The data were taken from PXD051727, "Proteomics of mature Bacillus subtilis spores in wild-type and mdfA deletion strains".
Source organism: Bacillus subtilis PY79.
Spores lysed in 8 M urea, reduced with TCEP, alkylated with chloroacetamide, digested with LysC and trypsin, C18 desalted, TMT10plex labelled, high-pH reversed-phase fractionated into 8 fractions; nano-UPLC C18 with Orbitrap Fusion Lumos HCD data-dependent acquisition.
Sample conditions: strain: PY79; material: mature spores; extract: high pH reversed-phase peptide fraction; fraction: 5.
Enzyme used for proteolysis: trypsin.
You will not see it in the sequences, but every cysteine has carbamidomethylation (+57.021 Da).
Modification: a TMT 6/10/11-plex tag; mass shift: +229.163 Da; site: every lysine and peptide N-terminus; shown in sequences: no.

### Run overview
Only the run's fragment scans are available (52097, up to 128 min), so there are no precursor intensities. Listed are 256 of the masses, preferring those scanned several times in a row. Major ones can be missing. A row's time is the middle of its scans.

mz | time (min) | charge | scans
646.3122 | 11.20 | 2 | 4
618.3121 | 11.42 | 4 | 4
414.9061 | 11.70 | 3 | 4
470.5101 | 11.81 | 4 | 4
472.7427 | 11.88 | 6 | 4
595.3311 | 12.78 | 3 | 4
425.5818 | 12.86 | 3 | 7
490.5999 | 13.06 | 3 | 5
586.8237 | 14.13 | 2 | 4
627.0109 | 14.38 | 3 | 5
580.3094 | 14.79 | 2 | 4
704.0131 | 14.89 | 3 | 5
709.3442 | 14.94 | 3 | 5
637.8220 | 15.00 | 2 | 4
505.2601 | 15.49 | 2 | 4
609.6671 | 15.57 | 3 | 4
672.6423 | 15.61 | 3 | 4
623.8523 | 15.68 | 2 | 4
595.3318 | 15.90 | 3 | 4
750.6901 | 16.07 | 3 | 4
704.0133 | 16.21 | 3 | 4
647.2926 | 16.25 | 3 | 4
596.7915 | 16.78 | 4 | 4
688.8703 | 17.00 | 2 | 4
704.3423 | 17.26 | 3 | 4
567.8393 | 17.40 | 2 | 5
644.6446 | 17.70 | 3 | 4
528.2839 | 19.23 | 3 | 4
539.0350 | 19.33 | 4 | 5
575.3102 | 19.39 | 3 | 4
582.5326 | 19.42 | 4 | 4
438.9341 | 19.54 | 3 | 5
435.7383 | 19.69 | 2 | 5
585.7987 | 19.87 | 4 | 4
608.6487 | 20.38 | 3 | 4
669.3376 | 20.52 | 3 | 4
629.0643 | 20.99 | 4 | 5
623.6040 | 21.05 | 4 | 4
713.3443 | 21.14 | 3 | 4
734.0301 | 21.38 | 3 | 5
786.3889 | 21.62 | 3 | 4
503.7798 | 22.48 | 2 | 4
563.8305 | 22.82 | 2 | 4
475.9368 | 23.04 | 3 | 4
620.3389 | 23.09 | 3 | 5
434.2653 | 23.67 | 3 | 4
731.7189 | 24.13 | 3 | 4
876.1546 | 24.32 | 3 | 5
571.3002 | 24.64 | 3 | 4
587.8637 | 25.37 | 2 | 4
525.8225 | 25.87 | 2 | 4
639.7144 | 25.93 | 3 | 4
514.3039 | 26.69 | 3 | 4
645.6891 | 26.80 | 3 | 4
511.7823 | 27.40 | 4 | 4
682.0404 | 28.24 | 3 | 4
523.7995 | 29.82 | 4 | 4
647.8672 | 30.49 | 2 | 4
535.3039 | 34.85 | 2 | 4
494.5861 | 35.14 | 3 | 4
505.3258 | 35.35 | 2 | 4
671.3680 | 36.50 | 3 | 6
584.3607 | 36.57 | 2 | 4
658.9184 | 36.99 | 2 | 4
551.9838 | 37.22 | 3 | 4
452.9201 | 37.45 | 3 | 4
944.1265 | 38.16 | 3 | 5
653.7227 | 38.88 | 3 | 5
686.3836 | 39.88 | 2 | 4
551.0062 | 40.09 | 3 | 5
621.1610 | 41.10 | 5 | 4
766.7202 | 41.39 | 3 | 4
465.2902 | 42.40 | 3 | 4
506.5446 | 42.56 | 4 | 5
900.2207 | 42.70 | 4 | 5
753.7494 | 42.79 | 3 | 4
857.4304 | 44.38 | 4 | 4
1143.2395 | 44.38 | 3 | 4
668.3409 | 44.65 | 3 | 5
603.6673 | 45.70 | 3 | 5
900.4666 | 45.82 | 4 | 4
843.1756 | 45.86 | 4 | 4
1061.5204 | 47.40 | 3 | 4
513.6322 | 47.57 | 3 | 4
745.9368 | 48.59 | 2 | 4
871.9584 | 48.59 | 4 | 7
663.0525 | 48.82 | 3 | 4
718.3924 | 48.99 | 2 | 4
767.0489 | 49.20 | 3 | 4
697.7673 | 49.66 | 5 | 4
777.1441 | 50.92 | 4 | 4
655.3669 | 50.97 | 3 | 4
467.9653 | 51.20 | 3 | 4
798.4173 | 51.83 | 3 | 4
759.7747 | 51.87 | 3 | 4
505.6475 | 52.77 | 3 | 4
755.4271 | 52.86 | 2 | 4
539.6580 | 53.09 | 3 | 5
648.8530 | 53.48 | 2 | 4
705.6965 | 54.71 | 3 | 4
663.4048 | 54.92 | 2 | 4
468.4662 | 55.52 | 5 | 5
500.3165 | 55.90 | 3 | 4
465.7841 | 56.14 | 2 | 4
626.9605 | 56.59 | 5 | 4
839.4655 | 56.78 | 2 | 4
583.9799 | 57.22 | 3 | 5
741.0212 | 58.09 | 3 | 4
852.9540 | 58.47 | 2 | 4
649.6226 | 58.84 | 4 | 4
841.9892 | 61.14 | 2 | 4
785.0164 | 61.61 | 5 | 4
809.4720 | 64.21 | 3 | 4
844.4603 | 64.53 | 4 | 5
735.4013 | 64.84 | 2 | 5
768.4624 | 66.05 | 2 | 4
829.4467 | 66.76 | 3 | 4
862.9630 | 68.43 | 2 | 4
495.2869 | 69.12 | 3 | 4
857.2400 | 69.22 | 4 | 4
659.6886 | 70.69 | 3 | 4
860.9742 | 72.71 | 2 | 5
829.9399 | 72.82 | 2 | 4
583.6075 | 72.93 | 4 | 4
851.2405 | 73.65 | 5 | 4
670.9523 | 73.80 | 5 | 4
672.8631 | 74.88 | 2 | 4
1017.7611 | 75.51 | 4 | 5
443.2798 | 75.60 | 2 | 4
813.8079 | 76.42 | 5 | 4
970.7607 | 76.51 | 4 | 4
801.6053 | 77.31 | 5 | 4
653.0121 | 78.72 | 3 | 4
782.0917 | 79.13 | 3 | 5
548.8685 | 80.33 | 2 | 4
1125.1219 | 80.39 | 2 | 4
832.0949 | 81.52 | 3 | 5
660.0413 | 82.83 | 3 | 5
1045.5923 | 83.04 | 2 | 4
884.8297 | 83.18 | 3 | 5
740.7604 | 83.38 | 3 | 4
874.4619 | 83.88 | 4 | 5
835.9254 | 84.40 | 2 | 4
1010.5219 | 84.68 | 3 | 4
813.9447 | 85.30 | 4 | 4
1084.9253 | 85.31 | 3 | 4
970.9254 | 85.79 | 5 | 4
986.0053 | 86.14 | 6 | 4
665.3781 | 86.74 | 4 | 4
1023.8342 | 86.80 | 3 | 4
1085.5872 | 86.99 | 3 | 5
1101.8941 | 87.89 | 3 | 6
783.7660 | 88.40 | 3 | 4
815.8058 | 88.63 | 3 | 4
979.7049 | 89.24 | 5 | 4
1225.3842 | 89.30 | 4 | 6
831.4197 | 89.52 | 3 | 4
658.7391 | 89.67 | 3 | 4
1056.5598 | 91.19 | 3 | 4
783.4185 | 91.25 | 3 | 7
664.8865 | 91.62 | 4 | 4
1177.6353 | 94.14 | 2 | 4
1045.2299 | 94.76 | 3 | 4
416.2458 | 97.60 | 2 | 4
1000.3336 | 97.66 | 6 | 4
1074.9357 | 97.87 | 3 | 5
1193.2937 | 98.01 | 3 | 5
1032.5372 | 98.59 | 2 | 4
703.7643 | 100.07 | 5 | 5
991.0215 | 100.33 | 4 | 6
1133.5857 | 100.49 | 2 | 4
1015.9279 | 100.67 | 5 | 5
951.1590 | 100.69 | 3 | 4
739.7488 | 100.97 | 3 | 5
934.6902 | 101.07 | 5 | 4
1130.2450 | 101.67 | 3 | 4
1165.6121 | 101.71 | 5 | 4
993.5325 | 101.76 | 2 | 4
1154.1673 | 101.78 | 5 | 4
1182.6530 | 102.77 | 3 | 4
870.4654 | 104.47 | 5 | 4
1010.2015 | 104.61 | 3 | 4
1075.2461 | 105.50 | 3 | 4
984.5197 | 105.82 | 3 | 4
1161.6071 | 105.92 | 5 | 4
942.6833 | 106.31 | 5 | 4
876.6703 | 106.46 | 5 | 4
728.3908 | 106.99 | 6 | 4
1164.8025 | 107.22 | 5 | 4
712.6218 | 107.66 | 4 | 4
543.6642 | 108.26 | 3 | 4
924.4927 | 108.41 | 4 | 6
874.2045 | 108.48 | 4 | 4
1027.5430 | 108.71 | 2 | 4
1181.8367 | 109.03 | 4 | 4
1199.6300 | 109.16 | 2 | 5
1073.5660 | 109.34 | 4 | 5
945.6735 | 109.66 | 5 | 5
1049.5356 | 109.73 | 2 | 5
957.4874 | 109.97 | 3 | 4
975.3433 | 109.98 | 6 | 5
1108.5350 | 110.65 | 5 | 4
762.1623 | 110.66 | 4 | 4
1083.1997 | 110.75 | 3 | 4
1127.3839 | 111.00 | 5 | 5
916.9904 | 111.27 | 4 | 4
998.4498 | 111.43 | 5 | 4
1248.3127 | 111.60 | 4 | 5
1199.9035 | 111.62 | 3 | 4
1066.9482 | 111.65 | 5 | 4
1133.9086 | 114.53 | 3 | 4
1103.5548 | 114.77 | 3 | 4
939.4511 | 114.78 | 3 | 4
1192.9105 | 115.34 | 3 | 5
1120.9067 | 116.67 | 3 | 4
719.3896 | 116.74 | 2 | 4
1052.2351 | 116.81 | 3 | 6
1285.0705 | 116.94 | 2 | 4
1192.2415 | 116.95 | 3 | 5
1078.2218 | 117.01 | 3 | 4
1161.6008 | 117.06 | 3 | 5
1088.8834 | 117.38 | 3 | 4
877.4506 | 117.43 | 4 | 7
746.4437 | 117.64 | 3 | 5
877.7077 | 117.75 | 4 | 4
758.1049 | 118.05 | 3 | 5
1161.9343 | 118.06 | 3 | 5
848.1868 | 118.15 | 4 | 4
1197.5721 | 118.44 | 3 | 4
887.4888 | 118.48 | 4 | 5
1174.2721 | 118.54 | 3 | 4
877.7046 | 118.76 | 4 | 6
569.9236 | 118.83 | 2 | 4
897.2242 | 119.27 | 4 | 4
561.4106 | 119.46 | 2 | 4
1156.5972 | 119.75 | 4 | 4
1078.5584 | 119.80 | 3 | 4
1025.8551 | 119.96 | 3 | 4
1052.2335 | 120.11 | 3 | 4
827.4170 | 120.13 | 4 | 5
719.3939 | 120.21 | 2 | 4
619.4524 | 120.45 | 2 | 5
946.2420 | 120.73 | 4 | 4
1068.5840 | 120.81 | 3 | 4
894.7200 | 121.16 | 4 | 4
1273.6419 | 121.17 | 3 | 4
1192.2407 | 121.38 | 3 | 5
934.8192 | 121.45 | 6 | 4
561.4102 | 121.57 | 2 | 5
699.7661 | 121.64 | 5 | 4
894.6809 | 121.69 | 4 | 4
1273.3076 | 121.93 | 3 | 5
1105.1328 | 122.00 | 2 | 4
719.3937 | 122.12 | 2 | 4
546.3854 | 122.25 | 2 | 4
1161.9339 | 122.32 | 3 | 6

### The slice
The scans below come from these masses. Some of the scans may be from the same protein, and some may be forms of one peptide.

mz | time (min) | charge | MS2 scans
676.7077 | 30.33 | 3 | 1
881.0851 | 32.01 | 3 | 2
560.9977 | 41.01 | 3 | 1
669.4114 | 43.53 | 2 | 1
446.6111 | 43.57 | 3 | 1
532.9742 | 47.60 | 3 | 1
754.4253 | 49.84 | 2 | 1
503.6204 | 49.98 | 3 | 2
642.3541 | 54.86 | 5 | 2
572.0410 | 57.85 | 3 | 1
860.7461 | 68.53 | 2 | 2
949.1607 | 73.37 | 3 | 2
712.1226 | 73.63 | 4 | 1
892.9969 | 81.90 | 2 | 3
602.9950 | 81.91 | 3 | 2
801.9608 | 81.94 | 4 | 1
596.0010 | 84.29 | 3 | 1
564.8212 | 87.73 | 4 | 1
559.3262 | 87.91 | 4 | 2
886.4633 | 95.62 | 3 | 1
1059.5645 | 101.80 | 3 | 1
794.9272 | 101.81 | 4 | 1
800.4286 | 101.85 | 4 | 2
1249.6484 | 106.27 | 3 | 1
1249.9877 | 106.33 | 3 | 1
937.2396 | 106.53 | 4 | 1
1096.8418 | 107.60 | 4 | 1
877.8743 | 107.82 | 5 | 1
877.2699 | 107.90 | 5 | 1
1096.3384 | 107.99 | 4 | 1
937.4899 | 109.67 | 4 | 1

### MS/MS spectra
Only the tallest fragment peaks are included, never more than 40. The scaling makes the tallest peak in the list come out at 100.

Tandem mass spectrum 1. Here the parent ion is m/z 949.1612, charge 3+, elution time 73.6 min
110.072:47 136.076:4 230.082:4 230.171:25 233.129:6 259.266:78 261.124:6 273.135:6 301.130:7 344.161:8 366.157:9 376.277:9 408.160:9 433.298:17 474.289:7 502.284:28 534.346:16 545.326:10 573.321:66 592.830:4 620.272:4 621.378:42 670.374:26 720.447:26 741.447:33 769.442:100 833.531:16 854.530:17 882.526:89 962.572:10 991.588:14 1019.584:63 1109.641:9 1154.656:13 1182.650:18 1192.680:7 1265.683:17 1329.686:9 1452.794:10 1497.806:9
Call: SGQAPVIHYM[+15.9949]PYM[+15.9949]FELVSTGK - 99%
From: Uncharacterized zinc-type alcohol dehydrogenase-like protein AdhB (adhB, O06012)
Identified fragments: 110.07 imm H; 136.08 imm Y; 230.17 whole tag; 233.13 int. PY-CO; 261.12 int. PY; 273.14 int. HY-CO; 301.13 int. HY; 376.28 y1; 408.16 int. YM[+15.9949]P; 433.30 y2; 474.29 a3; 502.28 b3; 534.35 y3; 545.33 a4; 573.32 b4; 621.38 y4; 670.37 b5; 720.45 y5; 741.45 a6; 769.44 b6; 833.53 y6; 854.53 a7; 882.53 b7; 962.57 y7; 991.59 a8; 1019.58 b8; 1109.64 y8; 1154.66 a9; 1182.65 b9; 1192.68 y9-CH4SO; 1265.68 b10-CH4SO; 1329.69 b10; 1452.79 y11-CH4SO

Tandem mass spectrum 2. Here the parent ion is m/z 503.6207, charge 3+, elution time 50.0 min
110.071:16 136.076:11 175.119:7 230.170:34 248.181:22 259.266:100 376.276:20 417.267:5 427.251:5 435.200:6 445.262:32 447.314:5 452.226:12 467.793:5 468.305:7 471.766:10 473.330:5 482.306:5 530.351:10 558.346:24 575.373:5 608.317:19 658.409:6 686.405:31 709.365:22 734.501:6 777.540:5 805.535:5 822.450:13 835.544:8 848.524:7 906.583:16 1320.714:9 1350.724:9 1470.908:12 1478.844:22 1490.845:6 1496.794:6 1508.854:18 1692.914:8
Call: GGTIQITGVYGGR via the M+1 peak - 99%
From: Uncharacterized zinc-type alcohol dehydrogenase-like protein AdhB (adhB, O06012)
Identified fragments: 136.08 imm Y; 175.12 y1; 230.17 whole tag; 417.27 a3; 427.25 b3-H2O; 435.20 y4-NH3; 445.26 b3; 452.23 y4; 530.35 a4; 558.35 b4; 608.32 y6; 658.41 a5; 686.41 b5; 709.37 y7; 822.45 y8

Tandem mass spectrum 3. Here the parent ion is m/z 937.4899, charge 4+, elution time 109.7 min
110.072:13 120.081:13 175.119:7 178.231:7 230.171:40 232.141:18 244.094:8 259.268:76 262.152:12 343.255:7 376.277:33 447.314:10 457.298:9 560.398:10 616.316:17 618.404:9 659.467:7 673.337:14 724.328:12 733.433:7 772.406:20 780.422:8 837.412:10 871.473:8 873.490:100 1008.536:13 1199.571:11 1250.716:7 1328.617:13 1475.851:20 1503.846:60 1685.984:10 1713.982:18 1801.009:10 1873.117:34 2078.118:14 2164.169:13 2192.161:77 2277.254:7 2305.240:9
Call: DGVDGVVSSTKPLSYGGNIIENFTLTFEN[+0.9840]GR via the M+1 peak - 90%
From: Aminopeptidase AmpS (ampS, P39762)
Identified fragments: 120.08 imm F; 175.12 y1; 230.17 whole tag; 232.14 y2; 244.09 int. EN; 616.32 b4; 673.34 b5; 724.33 y6; 772.41 b6; 837.41 y7; 871.47 b7; 1199.57 y10; 1328.62 y11; 1475.85 a11; 1503.85 b11; 1685.98 a13; 1713.98 b13; 1801.01 b14; 2078.12 b17; 2164.17 a18; 2192.16 b18; 2277.25 a19; 2305.24 b19

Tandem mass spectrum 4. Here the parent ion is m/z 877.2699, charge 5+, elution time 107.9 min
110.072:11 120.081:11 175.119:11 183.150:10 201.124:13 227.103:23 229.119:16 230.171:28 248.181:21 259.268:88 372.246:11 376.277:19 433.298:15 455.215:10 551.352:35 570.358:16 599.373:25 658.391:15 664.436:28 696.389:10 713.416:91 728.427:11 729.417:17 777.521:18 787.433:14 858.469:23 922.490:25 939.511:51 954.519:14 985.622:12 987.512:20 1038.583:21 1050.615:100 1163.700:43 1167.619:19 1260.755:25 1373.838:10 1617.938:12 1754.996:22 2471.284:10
Call: IAHIISADLPIVSQIM[+15.9949]PGEHVQFEPVSLQEAEALAVER - 90%
From: 5-oxoprolinase subunit C (pxpC, Q7WY77)
Identified fragments: 110.07 imm H; 120.08 imm F; 175.12 y1; 230.17 whole tag; 551.35 b3; 658.39 y6; 664.44 b4; 777.52 b5; 787.43 y7; 858.47 y8; 987.51 y9; 1050.62 b8; 1163.70 b9; 1260.76 b10; 1373.84 b11

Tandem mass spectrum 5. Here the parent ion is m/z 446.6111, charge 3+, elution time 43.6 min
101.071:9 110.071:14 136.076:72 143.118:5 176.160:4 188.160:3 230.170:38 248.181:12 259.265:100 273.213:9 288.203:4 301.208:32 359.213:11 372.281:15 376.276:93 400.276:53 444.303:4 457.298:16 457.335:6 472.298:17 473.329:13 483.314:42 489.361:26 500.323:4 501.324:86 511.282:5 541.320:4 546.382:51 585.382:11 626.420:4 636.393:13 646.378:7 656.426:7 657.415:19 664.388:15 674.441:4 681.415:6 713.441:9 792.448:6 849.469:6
Call: AVTYQGIK - 99%
From: Uncharacterized zinc-type alcohol dehydrogenase-like protein AdhB (adhB, O06012)
Identified fragments: 101.07 imm Q; 136.08 imm Y; 230.17 whole tag; 273.21 a1; 301.21 b1; 372.28 a2; 376.28 y1; 400.28 b2; 473.33 a3; 483.31 b3-H2O; 489.36 y2; 501.32 b3; 546.38 y3; 636.39 a4; 646.38 b4-H2O; 657.42 y4-NH3; 664.39 b4; 674.44 y4; 792.45 b5; 849.47 b6

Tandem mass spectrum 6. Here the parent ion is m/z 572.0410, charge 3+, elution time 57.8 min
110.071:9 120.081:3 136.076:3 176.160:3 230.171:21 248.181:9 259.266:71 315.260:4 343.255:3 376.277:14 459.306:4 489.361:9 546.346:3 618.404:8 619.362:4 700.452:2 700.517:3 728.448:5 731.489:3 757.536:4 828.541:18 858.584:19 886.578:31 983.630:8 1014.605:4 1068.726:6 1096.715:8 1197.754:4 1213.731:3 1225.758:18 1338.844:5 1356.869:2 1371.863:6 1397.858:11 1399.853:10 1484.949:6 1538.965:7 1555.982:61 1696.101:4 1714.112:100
Call: LKGEPLELK - 99%
From: 5-oxoprolinase subunit C (pxpC, Q7WY77)
Identified fragments: 230.17 whole tag; 315.26 a1; 343.26 b1; 376.28 y1; 489.36 y2; 618.40 y3; 700.52 b2; 731.49 y4; 757.54 b3; 828.54 y5; 858.58 a4; 886.58 b4; 983.63 b5; 1014.61 y7; 1068.73 a6; 1096.72 b6; 1225.76 b7; 1338.84 b8; 1371.86 y8; 1714.11 precursor

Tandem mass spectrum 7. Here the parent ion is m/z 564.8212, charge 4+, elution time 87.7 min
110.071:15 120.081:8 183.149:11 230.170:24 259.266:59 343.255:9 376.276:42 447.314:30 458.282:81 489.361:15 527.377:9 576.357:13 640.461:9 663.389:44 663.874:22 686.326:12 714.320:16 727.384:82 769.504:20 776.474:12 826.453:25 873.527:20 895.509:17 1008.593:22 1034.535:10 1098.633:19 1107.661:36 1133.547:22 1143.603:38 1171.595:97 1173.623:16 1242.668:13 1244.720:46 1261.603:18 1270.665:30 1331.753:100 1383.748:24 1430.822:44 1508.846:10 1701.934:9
Call: no confident match

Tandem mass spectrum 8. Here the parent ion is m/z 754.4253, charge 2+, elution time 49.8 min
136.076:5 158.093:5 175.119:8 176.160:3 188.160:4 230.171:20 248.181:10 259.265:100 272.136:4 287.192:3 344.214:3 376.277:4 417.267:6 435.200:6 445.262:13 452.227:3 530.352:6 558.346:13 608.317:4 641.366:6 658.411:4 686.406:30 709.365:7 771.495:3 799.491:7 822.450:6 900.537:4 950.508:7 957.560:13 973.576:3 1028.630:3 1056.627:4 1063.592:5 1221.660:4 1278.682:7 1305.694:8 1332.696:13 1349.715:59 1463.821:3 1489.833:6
Call: GGTIQITGVYGGR - 99%
From: Uncharacterized zinc-type alcohol dehydrogenase-like protein AdhB (adhB, O06012)
Identified fragments: 136.08 imm Y; 158.09 y1-NH3; 175.12 y1; 230.17 whole tag; 272.14 y3-NH3; 287.19 b1; 344.21 b2; 417.27 a3; 435.20 y4-NH3; 445.26 b3; 452.23 y4; 530.35 a4; 558.35 b4; 608.32 y6; 658.41 a5; 686.41 b5; 709.37 y7; 771.50 a6; 799.49 b6; 822.45 y8; 900.54 b7; 950.51 y9; 957.56 b8; 1028.63 a9; 1056.63 b9; 1063.59 y10; 1221.66 y12

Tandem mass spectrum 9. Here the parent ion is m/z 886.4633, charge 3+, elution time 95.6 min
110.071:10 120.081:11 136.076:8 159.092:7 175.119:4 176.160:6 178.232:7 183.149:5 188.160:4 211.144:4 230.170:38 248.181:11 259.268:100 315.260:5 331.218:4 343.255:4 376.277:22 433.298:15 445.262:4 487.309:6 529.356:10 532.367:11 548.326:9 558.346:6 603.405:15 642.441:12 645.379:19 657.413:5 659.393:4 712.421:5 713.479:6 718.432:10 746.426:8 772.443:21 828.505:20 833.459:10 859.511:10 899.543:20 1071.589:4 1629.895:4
Call: LSVIADAM[+15.9949]TTGFWSVDN[+0.9840]AGVK - 85%; or LSVIADAMTTGFW[+15.9949]SVDN[+0.9840]AGVK - 10%
From: Uncharacterized zinc-type alcohol dehydrogenase-like protein AdhB (adhB, O06012)
Identified fragments for the first candidate: 120.08 imm F; 159.09 imm W; 230.17 whole tag; 315.26 a1; 343.26 b1; 376.28 y1; 529.36 b3; 532.37 y3; 603.41 y4; 642.44 b4; 713.48 b5; 718.43 y5; 828.51 b6; 833.46 y6; 899.54 b7

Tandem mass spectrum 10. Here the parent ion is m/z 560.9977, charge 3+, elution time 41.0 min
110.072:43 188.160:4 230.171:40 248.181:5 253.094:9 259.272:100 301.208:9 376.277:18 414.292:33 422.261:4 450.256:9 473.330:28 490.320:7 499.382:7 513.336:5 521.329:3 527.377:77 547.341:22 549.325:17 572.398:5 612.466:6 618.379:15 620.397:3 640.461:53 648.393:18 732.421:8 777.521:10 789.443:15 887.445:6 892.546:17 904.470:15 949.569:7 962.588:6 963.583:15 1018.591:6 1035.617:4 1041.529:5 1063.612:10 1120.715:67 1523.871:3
Call: ALLIHN[+0.9840]GNAGNK - 99%
From: Putative lipid kinase BmrU (bmrU, P39074)
Identified fragments: 110.07 imm H; 230.17 whole tag; 253.09 int. HN[+0.9840]; 301.21 b1; 376.28 y1; 414.29 b2; 490.32 y2; 499.38 a3; 527.38 b3; 547.34 y3; 612.47 a4; 618.38 y4; 640.46 b4; 732.42 y5; 777.52 b5; 789.44 y6; 887.45 y7-NH3; 892.55 b6; 904.47 y7; 949.57 b7; 1035.62 a8; 1041.53 y8; 1063.61 b8

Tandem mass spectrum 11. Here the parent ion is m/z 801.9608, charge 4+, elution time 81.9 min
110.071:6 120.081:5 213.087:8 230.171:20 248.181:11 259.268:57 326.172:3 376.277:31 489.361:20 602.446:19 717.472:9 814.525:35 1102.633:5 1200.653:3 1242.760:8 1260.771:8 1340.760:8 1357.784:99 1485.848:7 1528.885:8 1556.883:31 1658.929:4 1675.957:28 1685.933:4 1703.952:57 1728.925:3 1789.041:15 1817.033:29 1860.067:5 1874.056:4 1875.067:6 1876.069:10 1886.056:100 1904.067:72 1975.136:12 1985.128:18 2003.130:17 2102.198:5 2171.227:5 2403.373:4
Call: GREELAKN[+0.9840]GAAFISVVSSNPDLLK via the M+1 peak - 90%
From: Aminopeptidase AmpS (ampS, P39762)
Identified fragments: 120.08 imm F; 213.09 int. PD; 230.17 whole tag; 326.17 int. PDL; 376.28 y1; 489.36 y2; 602.45 y3; 717.47 y4; 814.53 y5; 1102.63 y8; 1242.76 b7; 1340.76 b8-NH3; 1357.78 b8; 1485.85 b10; 1528.89 a11; 1556.88 b11; 1675.96 a12; 1685.93 b12-H2O; 1703.95 b12; 1789.04 a13; 1817.03 b13; 1876.07 a14; 1886.06 b14-H2O; 1904.07 b14; 1975.14 a15; 1985.13 b15-H2O; 2003.13 b15; 2102.20 b16; 2171.23 b17-H2O

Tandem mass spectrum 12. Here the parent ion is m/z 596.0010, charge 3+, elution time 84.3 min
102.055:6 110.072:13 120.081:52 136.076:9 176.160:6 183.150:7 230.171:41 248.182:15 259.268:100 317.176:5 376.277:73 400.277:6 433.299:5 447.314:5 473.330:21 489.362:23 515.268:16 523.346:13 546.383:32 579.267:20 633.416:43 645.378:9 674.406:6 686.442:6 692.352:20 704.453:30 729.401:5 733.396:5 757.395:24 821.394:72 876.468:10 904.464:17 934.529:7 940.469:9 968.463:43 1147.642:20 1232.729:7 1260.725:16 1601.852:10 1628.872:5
Call: M[+15.9949]SDLEFLASGLK via the M+1 peak - 99%
From: Uncharacterized zinc-type alcohol dehydrogenase-like protein AdhB (adhB, O06012)
Identified fragments: 102.06 imm E; 120.08 imm F; 230.17 whole tag; 376.28 y1; 489.36 y2; 515.27 b3-CH4SO; 546.38 y3; 579.27 b3; 633.42 y4; 686.44 y5-H2O; 692.35 b4; 704.45 y5; 757.40 b5-CH4SO; 821.39 b5; 904.46 b6-CH4SO; 940.47 a6; 968.46 b6

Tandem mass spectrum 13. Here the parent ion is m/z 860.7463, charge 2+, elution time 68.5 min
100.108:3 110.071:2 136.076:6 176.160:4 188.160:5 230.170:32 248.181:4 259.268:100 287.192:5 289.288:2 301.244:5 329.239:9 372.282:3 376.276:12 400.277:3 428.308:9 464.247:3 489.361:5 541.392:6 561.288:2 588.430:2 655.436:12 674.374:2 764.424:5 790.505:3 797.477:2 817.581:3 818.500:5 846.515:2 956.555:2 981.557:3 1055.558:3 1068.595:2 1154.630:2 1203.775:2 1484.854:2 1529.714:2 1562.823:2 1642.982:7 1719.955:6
Call: no peptide assigned

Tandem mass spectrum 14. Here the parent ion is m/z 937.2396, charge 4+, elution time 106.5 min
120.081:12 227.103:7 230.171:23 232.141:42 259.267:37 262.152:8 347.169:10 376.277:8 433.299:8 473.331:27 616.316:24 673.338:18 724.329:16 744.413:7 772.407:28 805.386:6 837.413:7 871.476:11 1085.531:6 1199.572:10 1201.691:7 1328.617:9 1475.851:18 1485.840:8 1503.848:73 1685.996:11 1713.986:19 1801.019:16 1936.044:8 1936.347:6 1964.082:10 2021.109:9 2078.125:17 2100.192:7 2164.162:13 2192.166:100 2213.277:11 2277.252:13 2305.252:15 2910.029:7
Call: DGVDGVVSSTKPLSYGGNIIENFTLTFEN[+0.9840]GR - 99%
From: Aminopeptidase AmpS (ampS, P39762)
Identified fragments: 120.08 imm F; 230.17 whole tag; 232.14 y2; 347.17 y3; 616.32 b4; 673.34 b5; 724.33 y6; 744.41 a6; 772.41 b6; 837.41 y7; 871.48 b7; 1085.53 y9; 1199.57 y10; 1328.62 y11; 1475.85 a11; 1485.84 b11-H2O; 1503.85 b11; 1686.00 a13; 1713.99 b13; 1801.02 b14; 1964.08 b15; 2021.11 b16; 2078.13 b17; 2164.16 a18; 2192.17 b18; 2277.25 a19; 2305.25 b19

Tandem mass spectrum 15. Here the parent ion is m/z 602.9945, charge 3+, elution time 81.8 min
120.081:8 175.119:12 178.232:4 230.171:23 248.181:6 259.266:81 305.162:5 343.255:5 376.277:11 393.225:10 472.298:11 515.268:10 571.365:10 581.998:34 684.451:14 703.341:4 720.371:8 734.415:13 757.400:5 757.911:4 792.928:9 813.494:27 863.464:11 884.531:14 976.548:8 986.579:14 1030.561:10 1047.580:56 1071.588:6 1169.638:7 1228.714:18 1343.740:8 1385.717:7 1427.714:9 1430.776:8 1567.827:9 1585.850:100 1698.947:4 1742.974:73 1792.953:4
Call: M[+15.9949]SDLEFLASGLK with a sodium ion in place of a proton (+21.982 Da); the site is not settled - 25%; or IESLIEEGFRDGGR - 5%; or something unlisted - 70%
From: Uncharacterized zinc-type alcohol dehydrogenase-like protein AdhB (adhB, O06012), if the peptide is right
Identified fragments for the first candidate: 120.08 imm F; 230.17 whole tag; 376.28 y1; 515.27 b3-CH4SO; 1228.71 y9; 1343.74 y10; 1430.78 y11

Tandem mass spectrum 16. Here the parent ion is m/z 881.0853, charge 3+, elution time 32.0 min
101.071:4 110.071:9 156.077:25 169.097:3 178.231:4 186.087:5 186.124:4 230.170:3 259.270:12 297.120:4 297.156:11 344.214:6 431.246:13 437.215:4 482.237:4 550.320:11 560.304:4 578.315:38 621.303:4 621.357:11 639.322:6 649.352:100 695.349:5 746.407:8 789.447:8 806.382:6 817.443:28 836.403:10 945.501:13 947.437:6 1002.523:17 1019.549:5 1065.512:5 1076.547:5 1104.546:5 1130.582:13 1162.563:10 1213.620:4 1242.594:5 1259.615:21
Call: AQAHSFIM[+15.9949]ELPDGYNTM[+15.9949]LGER - 40%; or something unlisted - 60%
From: ABC transporter ATP-binding/permease protein (B4122_4473, A0AAP1E124), if the peptide is right
Identified fragments: 101.07 imm Q; 110.07 imm H; 230.17 whole tag; 621.30 y5; 836.40 y7; 1242.59 b9-H2O

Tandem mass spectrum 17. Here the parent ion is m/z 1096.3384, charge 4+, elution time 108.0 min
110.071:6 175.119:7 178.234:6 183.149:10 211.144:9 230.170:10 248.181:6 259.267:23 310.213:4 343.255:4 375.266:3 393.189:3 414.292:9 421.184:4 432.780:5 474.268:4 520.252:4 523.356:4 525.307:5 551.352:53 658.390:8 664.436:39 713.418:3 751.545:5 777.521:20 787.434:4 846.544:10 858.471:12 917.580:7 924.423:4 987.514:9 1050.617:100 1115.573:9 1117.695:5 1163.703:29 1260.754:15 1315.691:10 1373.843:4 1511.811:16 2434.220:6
The same neutral mass as scan 4, in a different charge state and at about the same time. The peaks in common include that scan's b9, b10, b11, y1, y6, y7, y8 and y9.
Call: IAHIISADLPIVSQIM[+15.9949]PGEHVQFEPVSLQEAEALAVER - 98%
From: 5-oxoprolinase subunit C (pxpC, Q7WY77)
Identified fragments: 110.07 imm H; 175.12 y1; 183.15 int. LP-CO; 211.14 int. LP; 230.17 whole tag; 310.21 int. PIV; 343.26 b1; 414.29 b2; 421.18 int. PGEH; 432.78 b6 2+; 474.27 y4; 520.25 int. PGEHV; 523.36 a3; 525.31 int. PIVSQ; 551.35 b3; 658.39 y6; 664.44 b4; 777.52 b5; 787.43 y7; 846.54 b6-H2O; 858.47 y8; 917.58 b7-H2O; 987.51 y9; 1050.62 b8; 1115.57 y10; 1163.70 b9; 1260.75 b10; 1315.69 y12; 1373.84 b11; 1511.81 y14

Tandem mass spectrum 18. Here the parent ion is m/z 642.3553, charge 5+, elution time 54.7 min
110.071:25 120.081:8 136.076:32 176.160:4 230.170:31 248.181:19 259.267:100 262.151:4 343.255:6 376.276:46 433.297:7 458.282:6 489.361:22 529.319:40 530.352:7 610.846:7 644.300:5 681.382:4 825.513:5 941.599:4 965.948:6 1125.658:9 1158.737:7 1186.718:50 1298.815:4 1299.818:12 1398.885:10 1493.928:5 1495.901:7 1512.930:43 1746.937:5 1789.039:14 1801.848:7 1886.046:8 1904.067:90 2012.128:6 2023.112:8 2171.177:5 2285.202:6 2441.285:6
Call: RTNKVEIVNFEDHENTGNYLK - 90%
From: Uncharacterized zinc-type alcohol dehydrogenase-like protein AdhB (adhB, O06012)
Identified fragments: 110.07 imm H; 120.08 imm F; 136.08 imm Y; 230.17 whole tag; 376.28 y1; 489.36 y2; 941.60 b4-NH3; 1299.82 b7; 1398.89 b8; 1495.90 b9-NH3; 1512.93 b9; 1789.04 b11; 1886.05 b12-H2O; 1904.07 b12; 2023.11 b13-H2O

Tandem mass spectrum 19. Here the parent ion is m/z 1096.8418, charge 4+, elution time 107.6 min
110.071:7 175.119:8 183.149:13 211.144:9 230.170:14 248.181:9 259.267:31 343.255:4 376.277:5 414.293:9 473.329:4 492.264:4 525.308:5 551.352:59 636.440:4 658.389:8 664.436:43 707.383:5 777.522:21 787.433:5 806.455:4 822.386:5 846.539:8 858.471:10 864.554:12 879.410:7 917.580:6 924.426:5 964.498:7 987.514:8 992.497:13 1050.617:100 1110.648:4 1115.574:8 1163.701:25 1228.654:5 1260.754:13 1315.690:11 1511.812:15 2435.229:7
Call: IAHIISADLPIVSQIM[+15.9949]PGEHVQFEPVSLQEAEALAVER via the M+2 peak - 95%
From: 5-oxoprolinase subunit C (pxpC, Q7WY77)
Identified fragments: 110.07 imm H; 175.12 y1; 183.15 int. LP-CO; 211.14 int. LP; 230.17 whole tag; 343.26 b1; 414.29 b2; 525.31 int. PIVSQ; 551.35 b3; 636.44 a4; 658.39 y6; 664.44 b4; 777.52 b5; 787.43 y7; 846.54 b6-H2O; 858.47 y8; 864.55 b6; 917.58 b7-H2O; 987.51 y9; 1050.62 b8; 1115.57 y10; 1163.70 b9; 1228.65 y11; 1260.75 b10; 1315.69 y12; 1511.81 y14; 2435.23 y22

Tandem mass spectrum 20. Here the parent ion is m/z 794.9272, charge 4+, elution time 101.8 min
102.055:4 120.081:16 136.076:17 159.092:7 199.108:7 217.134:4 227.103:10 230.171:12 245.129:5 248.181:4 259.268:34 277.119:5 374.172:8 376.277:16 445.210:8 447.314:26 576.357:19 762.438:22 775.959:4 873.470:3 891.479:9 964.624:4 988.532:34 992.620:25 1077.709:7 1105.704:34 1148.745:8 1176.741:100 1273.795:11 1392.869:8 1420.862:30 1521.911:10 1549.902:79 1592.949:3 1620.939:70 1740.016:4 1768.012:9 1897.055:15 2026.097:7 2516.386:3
Call: LKYELAPFEAFEEYPEWEAK - 99%
From: Aminopeptidase AmpS (ampS, P39762)
Identified fragments: 102.06 imm E; 120.08 imm F; 136.08 imm Y; 159.09 imm W; 199.11 int. PE-CO; 217.13 int. PF-CO; 227.10 int. PE; 230.17 whole tag; 245.13 int. PF; 277.12 int. FE; 374.17 int. PFE; 376.28 y1; 445.21 int. APFE; 447.31 y2; 576.36 y3; 762.44 y4; 873.47 y5-H2O; 891.48 y5; 964.62 a4; 988.53 y6; 992.62 b4; 1077.71 a5; 1105.70 b5; 1148.75 a6; 1176.74 b6; 1273.80 b7; 1392.87 a8; 1420.86 b8; 1521.91 a9; 1549.90 b9; 1592.95 a10; 1620.94 b10; 1740.02 a11; 1768.01 b11; 1897.06 b12; 2026.10 b13

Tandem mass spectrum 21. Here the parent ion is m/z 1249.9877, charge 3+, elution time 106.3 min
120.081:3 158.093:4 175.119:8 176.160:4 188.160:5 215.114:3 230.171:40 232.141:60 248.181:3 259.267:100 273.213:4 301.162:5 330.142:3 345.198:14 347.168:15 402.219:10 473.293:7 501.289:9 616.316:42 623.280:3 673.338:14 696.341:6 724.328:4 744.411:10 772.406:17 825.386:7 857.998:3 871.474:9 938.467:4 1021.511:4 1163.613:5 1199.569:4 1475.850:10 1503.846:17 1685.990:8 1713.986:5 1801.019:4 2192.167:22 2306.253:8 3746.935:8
Call: DGVDGVVSSTKPLSYGGNIIENFTLTFEN[+0.9840]GR via the M+2 peak - 90%
From: Aminopeptidase AmpS (ampS, P39762)
Identified fragments: 120.08 imm F; 158.09 y1-NH3; 175.12 y1; 215.11 y2-NH3; 230.17 whole tag; 232.14 y2; 330.14 y3-NH3; 345.20 b1; 347.17 y3; 402.22 b2; 473.29 a3; 501.29 b3; 616.32 b4; 623.28 y5; 673.34 b5; 724.33 y6; 744.41 a6; 772.41 b6; 871.47 b7; 938.47 y8; 1199.57 y10; 1475.85 a11; 1503.85 b11; 1685.99 a13; 1713.99 b13; 1801.02 b14; 2192.17 b18

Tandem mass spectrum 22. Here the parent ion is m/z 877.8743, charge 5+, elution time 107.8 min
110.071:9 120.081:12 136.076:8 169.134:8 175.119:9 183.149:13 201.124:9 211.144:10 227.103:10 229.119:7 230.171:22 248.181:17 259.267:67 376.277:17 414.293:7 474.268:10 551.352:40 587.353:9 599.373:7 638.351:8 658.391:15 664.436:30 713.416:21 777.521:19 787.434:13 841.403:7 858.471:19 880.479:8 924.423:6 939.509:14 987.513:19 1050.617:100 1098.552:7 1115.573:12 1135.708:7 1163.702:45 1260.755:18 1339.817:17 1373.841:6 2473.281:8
Call: IAHIISADLPIVSQIM[+15.9949]PGEHVQFEPVSLQEAEALAVER via the M+3 peak - 75%; or IAHIISADLPIVSQIMP[+15.9949]GEHVQFEPVSLQEAEALAVER via the M+3 peak - 10%; or something unlisted - 15%
From: 5-oxoprolinase subunit C (pxpC, Q7WY77)
Identified fragments for the first candidate: 110.07 imm H; 120.08 imm F; 175.12 y1; 183.15 int. LP-CO; 201.12 int. IS; 211.14 int. LP; 227.10 int. EP; 229.12 int. DL; 230.17 whole tag; 414.29 b2; 474.27 y4; 551.35 b3; 587.35 y5; 658.39 y6; 664.44 b4; 777.52 b5; 787.43 y7; 858.47 y8; 987.51 y9; 1050.62 b8; 1098.55 y10-NH3; 1115.57 y10; 1135.71 a9; 1163.70 b9; 1260.76 b10; 1373.84 b11

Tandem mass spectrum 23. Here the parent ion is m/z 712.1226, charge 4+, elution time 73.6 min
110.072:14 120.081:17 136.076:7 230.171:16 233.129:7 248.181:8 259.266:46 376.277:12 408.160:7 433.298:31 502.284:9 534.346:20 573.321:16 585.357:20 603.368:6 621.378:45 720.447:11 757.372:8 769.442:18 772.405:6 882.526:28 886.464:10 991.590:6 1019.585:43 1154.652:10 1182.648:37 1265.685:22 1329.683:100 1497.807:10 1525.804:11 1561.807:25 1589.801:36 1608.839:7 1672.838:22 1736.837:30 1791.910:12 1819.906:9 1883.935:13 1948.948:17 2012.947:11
The same neutral mass as scan 1, at another charge and at about the same time. Recurring here: that scan's b8, b9, b10, y1, y2, y3, y4 and y5.
Call: SGQAPVIHYM[+15.9949]PYM[+15.9949]FELVSTGK - 99%
From: Uncharacterized zinc-type alcohol dehydrogenase-like protein AdhB (adhB, O06012)
Identified fragments: 110.07 imm H; 120.08 imm F; 136.08 imm Y; 230.17 whole tag; 376.28 y1; 408.16 int. YM[+15.9949]P; 433.30 y2; 502.28 b3; 534.35 y3; 573.32 b4; 603.37 y4-H2O; 621.38 y4; 720.45 y5; 757.37 int. PVIHYM[+15.9949]; 769.44 b6; 882.53 b7; 991.59 a8; 1019.59 b8; 1154.65 a9; 1182.65 b9; 1265.69 b10-CH4SO; 1329.68 b10; 1525.80 b12-CH4SO; 1561.81 a12; 1589.80 b12; 1672.84 b13-CH4SO; 1736.84 b13; 1819.91 b14-CH4SO; 1948.95 b15-CH4SO; 2012.95 b15

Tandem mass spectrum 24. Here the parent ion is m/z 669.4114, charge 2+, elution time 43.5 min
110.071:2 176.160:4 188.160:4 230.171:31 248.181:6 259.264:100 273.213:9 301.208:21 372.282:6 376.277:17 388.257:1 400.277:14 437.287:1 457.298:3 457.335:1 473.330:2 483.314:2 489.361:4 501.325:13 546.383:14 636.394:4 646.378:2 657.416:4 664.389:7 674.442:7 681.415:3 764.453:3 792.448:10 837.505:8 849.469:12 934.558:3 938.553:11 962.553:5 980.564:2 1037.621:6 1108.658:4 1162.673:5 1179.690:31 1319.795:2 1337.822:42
The same neutral mass as scan 5, at another charge and at about the same time. Recurring here: that scan's b3, b4, b5, b6, y1, y2, y3 and y4.
Call: AVTYQGIK - 99%
From: Uncharacterized zinc-type alcohol dehydrogenase-like protein AdhB (adhB, O06012)
Identified fragments: 230.17 whole tag; 273.21 a1; 301.21 b1; 372.28 a2; 376.28 y1; 400.28 b2; 473.33 a3; 483.31 b3-H2O; 489.36 y2; 501.33 b3; 546.38 y3; 636.39 a4; 646.38 b4-H2O; 657.42 y4-NH3; 664.39 b4; 674.44 y4; 764.45 a5; 792.45 b5; 837.51 y5; 849.47 b6; 934.56 a7; 938.55 y6; 962.55 b7; 1037.62 y7; 1337.82 precursor

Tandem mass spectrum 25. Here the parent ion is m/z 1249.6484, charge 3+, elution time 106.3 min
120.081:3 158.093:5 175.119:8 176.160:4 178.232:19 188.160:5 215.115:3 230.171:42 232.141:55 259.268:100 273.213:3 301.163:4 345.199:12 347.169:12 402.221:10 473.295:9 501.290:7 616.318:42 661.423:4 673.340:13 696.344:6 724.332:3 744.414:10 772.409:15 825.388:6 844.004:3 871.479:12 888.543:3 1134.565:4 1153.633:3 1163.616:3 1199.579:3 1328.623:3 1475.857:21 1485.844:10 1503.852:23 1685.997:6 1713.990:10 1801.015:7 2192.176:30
Call: DGVDGVVSSTKPLSYGGNIIENFTLTFEN[+0.9840]GR via the M+1 peak - 80%; or DGVDGVVSSTKPLSYGGN[+0.9840]IIENFTLTFEN[+0.9840]GR - 5%
From: Aminopeptidase AmpS (ampS, P39762)
Identified fragments for the first candidate: 120.08 imm F; 158.09 y1-NH3; 175.12 y1; 215.12 y2-NH3; 230.17 whole tag; 232.14 y2; 345.20 b1; 347.17 y3; 402.22 b2; 473.30 a3; 501.29 b3; 616.32 b4; 673.34 b5; 724.33 y6; 744.41 a6; 772.41 b6; 871.48 b7; 1199.58 y10; 1328.62 y11; 1475.86 a11; 1485.84 b11-H2O; 1503.85 b11; 1686.00 a13; 1713.99 b13; 1801.02 b14; 2192.18 b18

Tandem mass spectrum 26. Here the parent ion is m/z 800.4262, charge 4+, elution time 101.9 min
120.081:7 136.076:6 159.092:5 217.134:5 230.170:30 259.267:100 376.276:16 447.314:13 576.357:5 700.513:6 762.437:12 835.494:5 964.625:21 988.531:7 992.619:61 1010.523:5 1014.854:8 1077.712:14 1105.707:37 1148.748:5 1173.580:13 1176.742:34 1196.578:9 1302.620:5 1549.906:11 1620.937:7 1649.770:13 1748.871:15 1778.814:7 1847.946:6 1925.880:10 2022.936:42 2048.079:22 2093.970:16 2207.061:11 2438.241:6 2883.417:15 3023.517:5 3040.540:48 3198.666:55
Relative to scan 20, the neutral mass is about 22.00 Da heavier. Shared peaks include that scan's b6, b9, b10, y1, y2, y3, y4 and y6. Shifted by that mass: that scan's b13 to 2048.08.
Call: LKYELAPFEAFEEYPEWEAK with a sodium ion in place of a proton (+21.982 Da); the site is not settled - 90%
From: Aminopeptidase AmpS (ampS, P39762)
Identified fragments: 120.08 imm F; 136.08 imm Y; 159.09 imm W; 230.17 whole tag; 376.28 y1; 447.31 y2; 576.36 y3; 700.51 b2; 762.44 y4; 964.63 a4; 988.53 y6; 992.62 b4; 1077.71 a5; 1105.71 b5; 1148.75 a6; 1176.74 b6; 1302.62 y8; 1549.91 b9; 1620.94 b10; 1649.77 y11; 1778.81 y12; 1925.88 y13; 2022.94 y14; 2048.08 b13; 2093.97 y15; 2207.06 y16; 3198.67 precursor

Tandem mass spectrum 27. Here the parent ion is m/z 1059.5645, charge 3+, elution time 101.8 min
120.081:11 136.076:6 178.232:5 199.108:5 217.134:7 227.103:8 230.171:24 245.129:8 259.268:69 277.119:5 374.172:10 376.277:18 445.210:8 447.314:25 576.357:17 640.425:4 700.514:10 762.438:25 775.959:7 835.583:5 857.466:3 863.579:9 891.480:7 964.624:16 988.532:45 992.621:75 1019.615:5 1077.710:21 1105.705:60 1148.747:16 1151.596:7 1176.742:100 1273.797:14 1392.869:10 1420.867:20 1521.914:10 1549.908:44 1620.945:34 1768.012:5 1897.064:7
The same neutral mass as scan 20, at another charge and at about the same time. Shared peaks include that scan's b11, b12, y1, y2, y3, y4, y5 and y6.
Call: LKYELAPFEAFEEYPEWEAK - 99%
From: Aminopeptidase AmpS (ampS, P39762)
Identified fragments: 120.08 imm F; 136.08 imm Y; 199.11 int. PE-CO; 217.13 int. PF-CO; 227.10 int. PE; 230.17 whole tag; 245.13 int. PF; 277.12 int. FE; 374.17 int. PFE; 376.28 y1; 445.21 int. APFE; 447.31 y2; 576.36 y3; 700.51 b2; 762.44 y4; 835.58 a3; 863.58 b3; 891.48 y5; 964.62 a4; 988.53 y6; 992.62 b4; 1077.71 a5; 1105.71 b5; 1148.75 a6; 1151.60 y7; 1176.74 b6; 1273.80 b7; 1392.87 a8; 1420.87 b8; 1521.91 a9; 1549.91 b9; 1620.95 b10; 1768.01 b11; 1897.06 b12

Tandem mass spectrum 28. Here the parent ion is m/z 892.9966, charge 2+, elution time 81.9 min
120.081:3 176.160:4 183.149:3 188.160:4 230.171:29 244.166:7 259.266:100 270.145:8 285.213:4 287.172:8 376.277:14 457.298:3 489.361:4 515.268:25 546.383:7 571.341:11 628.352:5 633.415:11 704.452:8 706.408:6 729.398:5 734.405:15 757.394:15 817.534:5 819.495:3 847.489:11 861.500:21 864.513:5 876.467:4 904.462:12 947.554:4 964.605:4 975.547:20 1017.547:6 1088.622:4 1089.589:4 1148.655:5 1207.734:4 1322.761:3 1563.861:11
Call: M[+15.9949]SDLEFLASGLK - 90%
From: Uncharacterized zinc-type alcohol dehydrogenase-like protein AdhB (adhB, O06012)
Identified fragments: 120.08 imm F; 230.17 whole tag; 376.28 y1; 489.36 y2; 515.27 b3-CH4SO; 546.38 y3; 628.35 b4-CH4SO; 633.42 y4; 704.45 y5; 757.39 b5-CH4SO; 817.53 y6; 904.46 b6-CH4SO; 964.61 y7; 1017.55 b7-CH4SO

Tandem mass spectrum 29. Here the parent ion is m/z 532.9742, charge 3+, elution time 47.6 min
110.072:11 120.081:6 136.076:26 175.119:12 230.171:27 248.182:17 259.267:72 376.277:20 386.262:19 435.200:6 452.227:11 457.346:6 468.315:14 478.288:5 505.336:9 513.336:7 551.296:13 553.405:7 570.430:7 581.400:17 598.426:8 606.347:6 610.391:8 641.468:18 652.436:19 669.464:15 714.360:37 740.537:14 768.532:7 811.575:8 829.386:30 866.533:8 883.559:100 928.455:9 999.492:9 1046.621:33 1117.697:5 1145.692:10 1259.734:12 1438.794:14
Call: RVIAVDYVNYR - 99%
From: Uncharacterized zinc-type alcohol dehydrogenase-like protein AdhB (adhB, O06012)
Identified fragments: 136.08 imm Y; 175.12 y1; 230.17 whole tag; 435.20 y3-NH3; 452.23 y3; 457.35 a2; 468.32 b2-NH3; 551.30 y4; 570.43 a3; 581.40 b3-NH3; 598.43 b3; 641.47 a4; 652.44 b4-NH3; 669.46 b4; 714.36 y5; 740.54 a5; 768.53 b5; 829.39 y6; 866.53 b6-NH3; 883.56 b6; 928.46 y7; 999.49 y8; 1046.62 b7; 1117.70 a8; 1145.69 b8; 1259.73 b9

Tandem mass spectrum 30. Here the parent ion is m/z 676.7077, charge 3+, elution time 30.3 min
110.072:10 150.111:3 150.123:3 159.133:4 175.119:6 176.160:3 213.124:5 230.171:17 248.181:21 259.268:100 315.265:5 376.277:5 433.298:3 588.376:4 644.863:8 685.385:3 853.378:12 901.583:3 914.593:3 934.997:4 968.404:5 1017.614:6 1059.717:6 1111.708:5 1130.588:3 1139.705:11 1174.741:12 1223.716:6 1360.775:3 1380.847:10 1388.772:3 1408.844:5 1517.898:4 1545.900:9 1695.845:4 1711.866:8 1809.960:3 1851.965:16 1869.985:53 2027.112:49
Call: KKDDAYHFCR via the M+1 peak - 80%; or something unlisted - 20%
From: Putative lipid kinase BmrU (bmrU, P39074), if the peptide is right
Identified fragments: 110.07 imm H; 175.12 y1; 230.17 whole tag; 853.38 y6; 968.40 y7; 1059.72 b3; 1174.74 b4; 1380.85 a6; 1408.84 b6; 1517.90 a7; 1545.90 b7; 2027.11 precursor

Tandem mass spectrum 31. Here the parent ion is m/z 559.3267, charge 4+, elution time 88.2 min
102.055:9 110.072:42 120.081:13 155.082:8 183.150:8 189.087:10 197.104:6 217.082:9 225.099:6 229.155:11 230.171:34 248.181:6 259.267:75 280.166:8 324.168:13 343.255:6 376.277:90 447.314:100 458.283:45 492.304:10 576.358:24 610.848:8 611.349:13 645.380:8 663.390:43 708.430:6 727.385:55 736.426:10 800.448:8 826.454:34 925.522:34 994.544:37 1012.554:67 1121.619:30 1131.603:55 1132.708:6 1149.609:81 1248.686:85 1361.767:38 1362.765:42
Call: IDPGDVVSHVLPLSEAK - 99%
From: Uncharacterized zinc-type alcohol dehydrogenase-like protein AdhB (adhB, O06012)
Identified fragments: 102.06 imm E; 110.07 imm H; 155.08 int. PG; 189.09 int. SE-CO; 197.10 int. SH-CO; 217.08 int. SE; 225.10 int. SH; 230.17 whole tag; 280.17 y3-NH3 2+; 324.17 int. VSH; 343.26 b1; 376.28 y1; 447.31 y2; 458.28 b2; 576.36 y3; 645.38 y4-H2O; 663.39 y4; 727.39 b5; 826.45 b6; 925.52 b7; 994.54 b8-H2O; 1012.55 b8; 1121.62 a9; 1131.60 b9-H2O; 1149.61 b9; 1248.69 b10; 1361.77 b11; 1362.77 b11 iso1

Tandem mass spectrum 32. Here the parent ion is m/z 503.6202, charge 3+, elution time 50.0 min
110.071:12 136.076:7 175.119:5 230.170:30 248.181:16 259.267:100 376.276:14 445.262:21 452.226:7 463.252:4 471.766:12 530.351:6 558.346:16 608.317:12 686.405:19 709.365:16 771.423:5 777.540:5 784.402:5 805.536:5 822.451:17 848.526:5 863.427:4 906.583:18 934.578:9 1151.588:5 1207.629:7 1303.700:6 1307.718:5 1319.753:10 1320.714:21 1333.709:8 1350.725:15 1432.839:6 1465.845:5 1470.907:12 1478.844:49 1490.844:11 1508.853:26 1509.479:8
Call: GGTIQITGVYGGR via the M+1 peak - 99%
From: Uncharacterized zinc-type alcohol dehydrogenase-like protein AdhB (adhB, O06012)
Identified fragments: 136.08 imm Y; 175.12 y1; 230.17 whole tag; 445.26 b3; 452.23 y4; 530.35 a4; 558.35 b4; 608.32 y6; 686.41 b5; 709.37 y7; 822.45 y8

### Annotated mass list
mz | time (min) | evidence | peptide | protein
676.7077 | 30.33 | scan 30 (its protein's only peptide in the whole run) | KKDDAYHFCR via the M+1 peak (uncertain) | bmrU, if the peptide is right (rests on one peptide)
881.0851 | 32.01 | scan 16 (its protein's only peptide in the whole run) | AQAHSFIM[+15.9949]ELPDGYNTM[+15.9949]LGER (only a guess) | ABC transporter ATP-binding/permease protein (A0AAP1E124), if the peptide is right (rests on one peptide)
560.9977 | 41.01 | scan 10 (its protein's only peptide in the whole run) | ALLIHN[+0.9840]GNAGNK | bmrU (rests on one peptide)
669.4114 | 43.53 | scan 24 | AVTYQGIK | adhB
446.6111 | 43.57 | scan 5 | AVTYQGIK | adhB
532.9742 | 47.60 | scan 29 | RVIAVDYVNYR | adhB
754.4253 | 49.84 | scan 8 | GGTIQITGVYGGR | adhB
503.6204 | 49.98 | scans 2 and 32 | GGTIQITGVYGGR via the M+1 peak | adhB
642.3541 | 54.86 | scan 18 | RTNKVEIVNFEDHENTGNYLK | adhB
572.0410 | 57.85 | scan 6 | LKGEPLELK | pxpC
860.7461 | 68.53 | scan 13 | not assigned | -
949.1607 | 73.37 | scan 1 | SGQAPVIHYM[+15.9949]PYM[+15.9949]FELVSTGK | adhB
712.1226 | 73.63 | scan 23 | SGQAPVIHYM[+15.9949]PYM[+15.9949]FELVSTGK | adhB
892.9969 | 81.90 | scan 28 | M[+15.9949]SDLEFLASGLK | adhB
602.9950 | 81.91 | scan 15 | M[+15.9949]SDLEFLASGLK + a sodium ion in place of a proton (+21.982 Da) (site open) (only a guess) | adhB, if the peptide is right
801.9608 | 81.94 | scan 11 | GREELAKN[+0.9840]GAAFISVVSSNPDLLK via the M+1 peak | ampS
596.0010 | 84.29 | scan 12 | M[+15.9949]SDLEFLASGLK via the M+1 peak | adhB
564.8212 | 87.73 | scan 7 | not assigned | -
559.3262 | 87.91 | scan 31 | IDPGDVVSHVLPLSEAK | adhB
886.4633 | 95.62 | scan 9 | LSVIADAM[+15.9949]TTGFWSVDN[+0.9840]AGVK (site uncertain) | adhB
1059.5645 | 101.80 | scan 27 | LKYELAPFEAFEEYPEWEAK | ampS
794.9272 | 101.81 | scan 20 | LKYELAPFEAFEEYPEWEAK | ampS
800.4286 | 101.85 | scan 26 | LKYELAPFEAFEEYPEWEAK and a sodium ion in place of a proton (+21.982 Da), position not fixed by the fragments | ampS
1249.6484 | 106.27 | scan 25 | DGVDGVVSSTKPLSYGGNIIENFTLTFEN[+0.9840]GR via the M+1 peak (uncertain) | ampS
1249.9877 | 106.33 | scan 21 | DGVDGVVSSTKPLSYGGNIIENFTLTFEN[+0.9840]GR via the M+2 peak | ampS
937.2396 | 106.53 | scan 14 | DGVDGVVSSTKPLSYGGNIIENFTLTFEN[+0.9840]GR | ampS
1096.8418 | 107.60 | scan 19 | IAHIISADLPIVSQIM[+15.9949]PGEHVQFEPVSLQEAEALAVER via the M+2 peak | pxpC
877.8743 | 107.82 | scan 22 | IAHIISADLPIVSQIM[+15.9949]PGEHVQFEPVSLQEAEALAVER via the M+3 peak (site uncertain) | pxpC
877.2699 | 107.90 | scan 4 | IAHIISADLPIVSQIM[+15.9949]PGEHVQFEPVSLQEAEALAVER | pxpC
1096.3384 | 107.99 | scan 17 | IAHIISADLPIVSQIM[+15.9949]PGEHVQFEPVSLQEAEALAVER | pxpC
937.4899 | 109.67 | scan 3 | DGVDGVVSSTKPLSYGGNIIENFTLTFEN[+0.9840]GR via the M+1 peak | ampS

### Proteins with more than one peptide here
- Scans 1, 2, 5, 8, 9, 12, 18, 23, 24, 28, 29, 31 and 32: 8 peptides of Uncharacterized zinc-type alcohol dehydrogenase-like protein AdhB (adhB, O06012). These scans cover residues 3-10, 157-177, 205-215, 221-241, 261-272, 291-303 and 321-358 of its 378 residues. Scan 15 may belong here too.
- Scans 3, 11, 14, 20, 21, 25, 26 and 27: 3 peptides of Aminopeptidase AmpS (ampS, P39762). These scans cover residues 67-110 and 258-288 of its 410 residues.
- Scans 4, 6, 17, 19 and 22: 2 peptides of 5-oxoprolinase subunit C (pxpC, Q7WY77). These scans cover residues 234-242 and 281-318 of its 335 residues.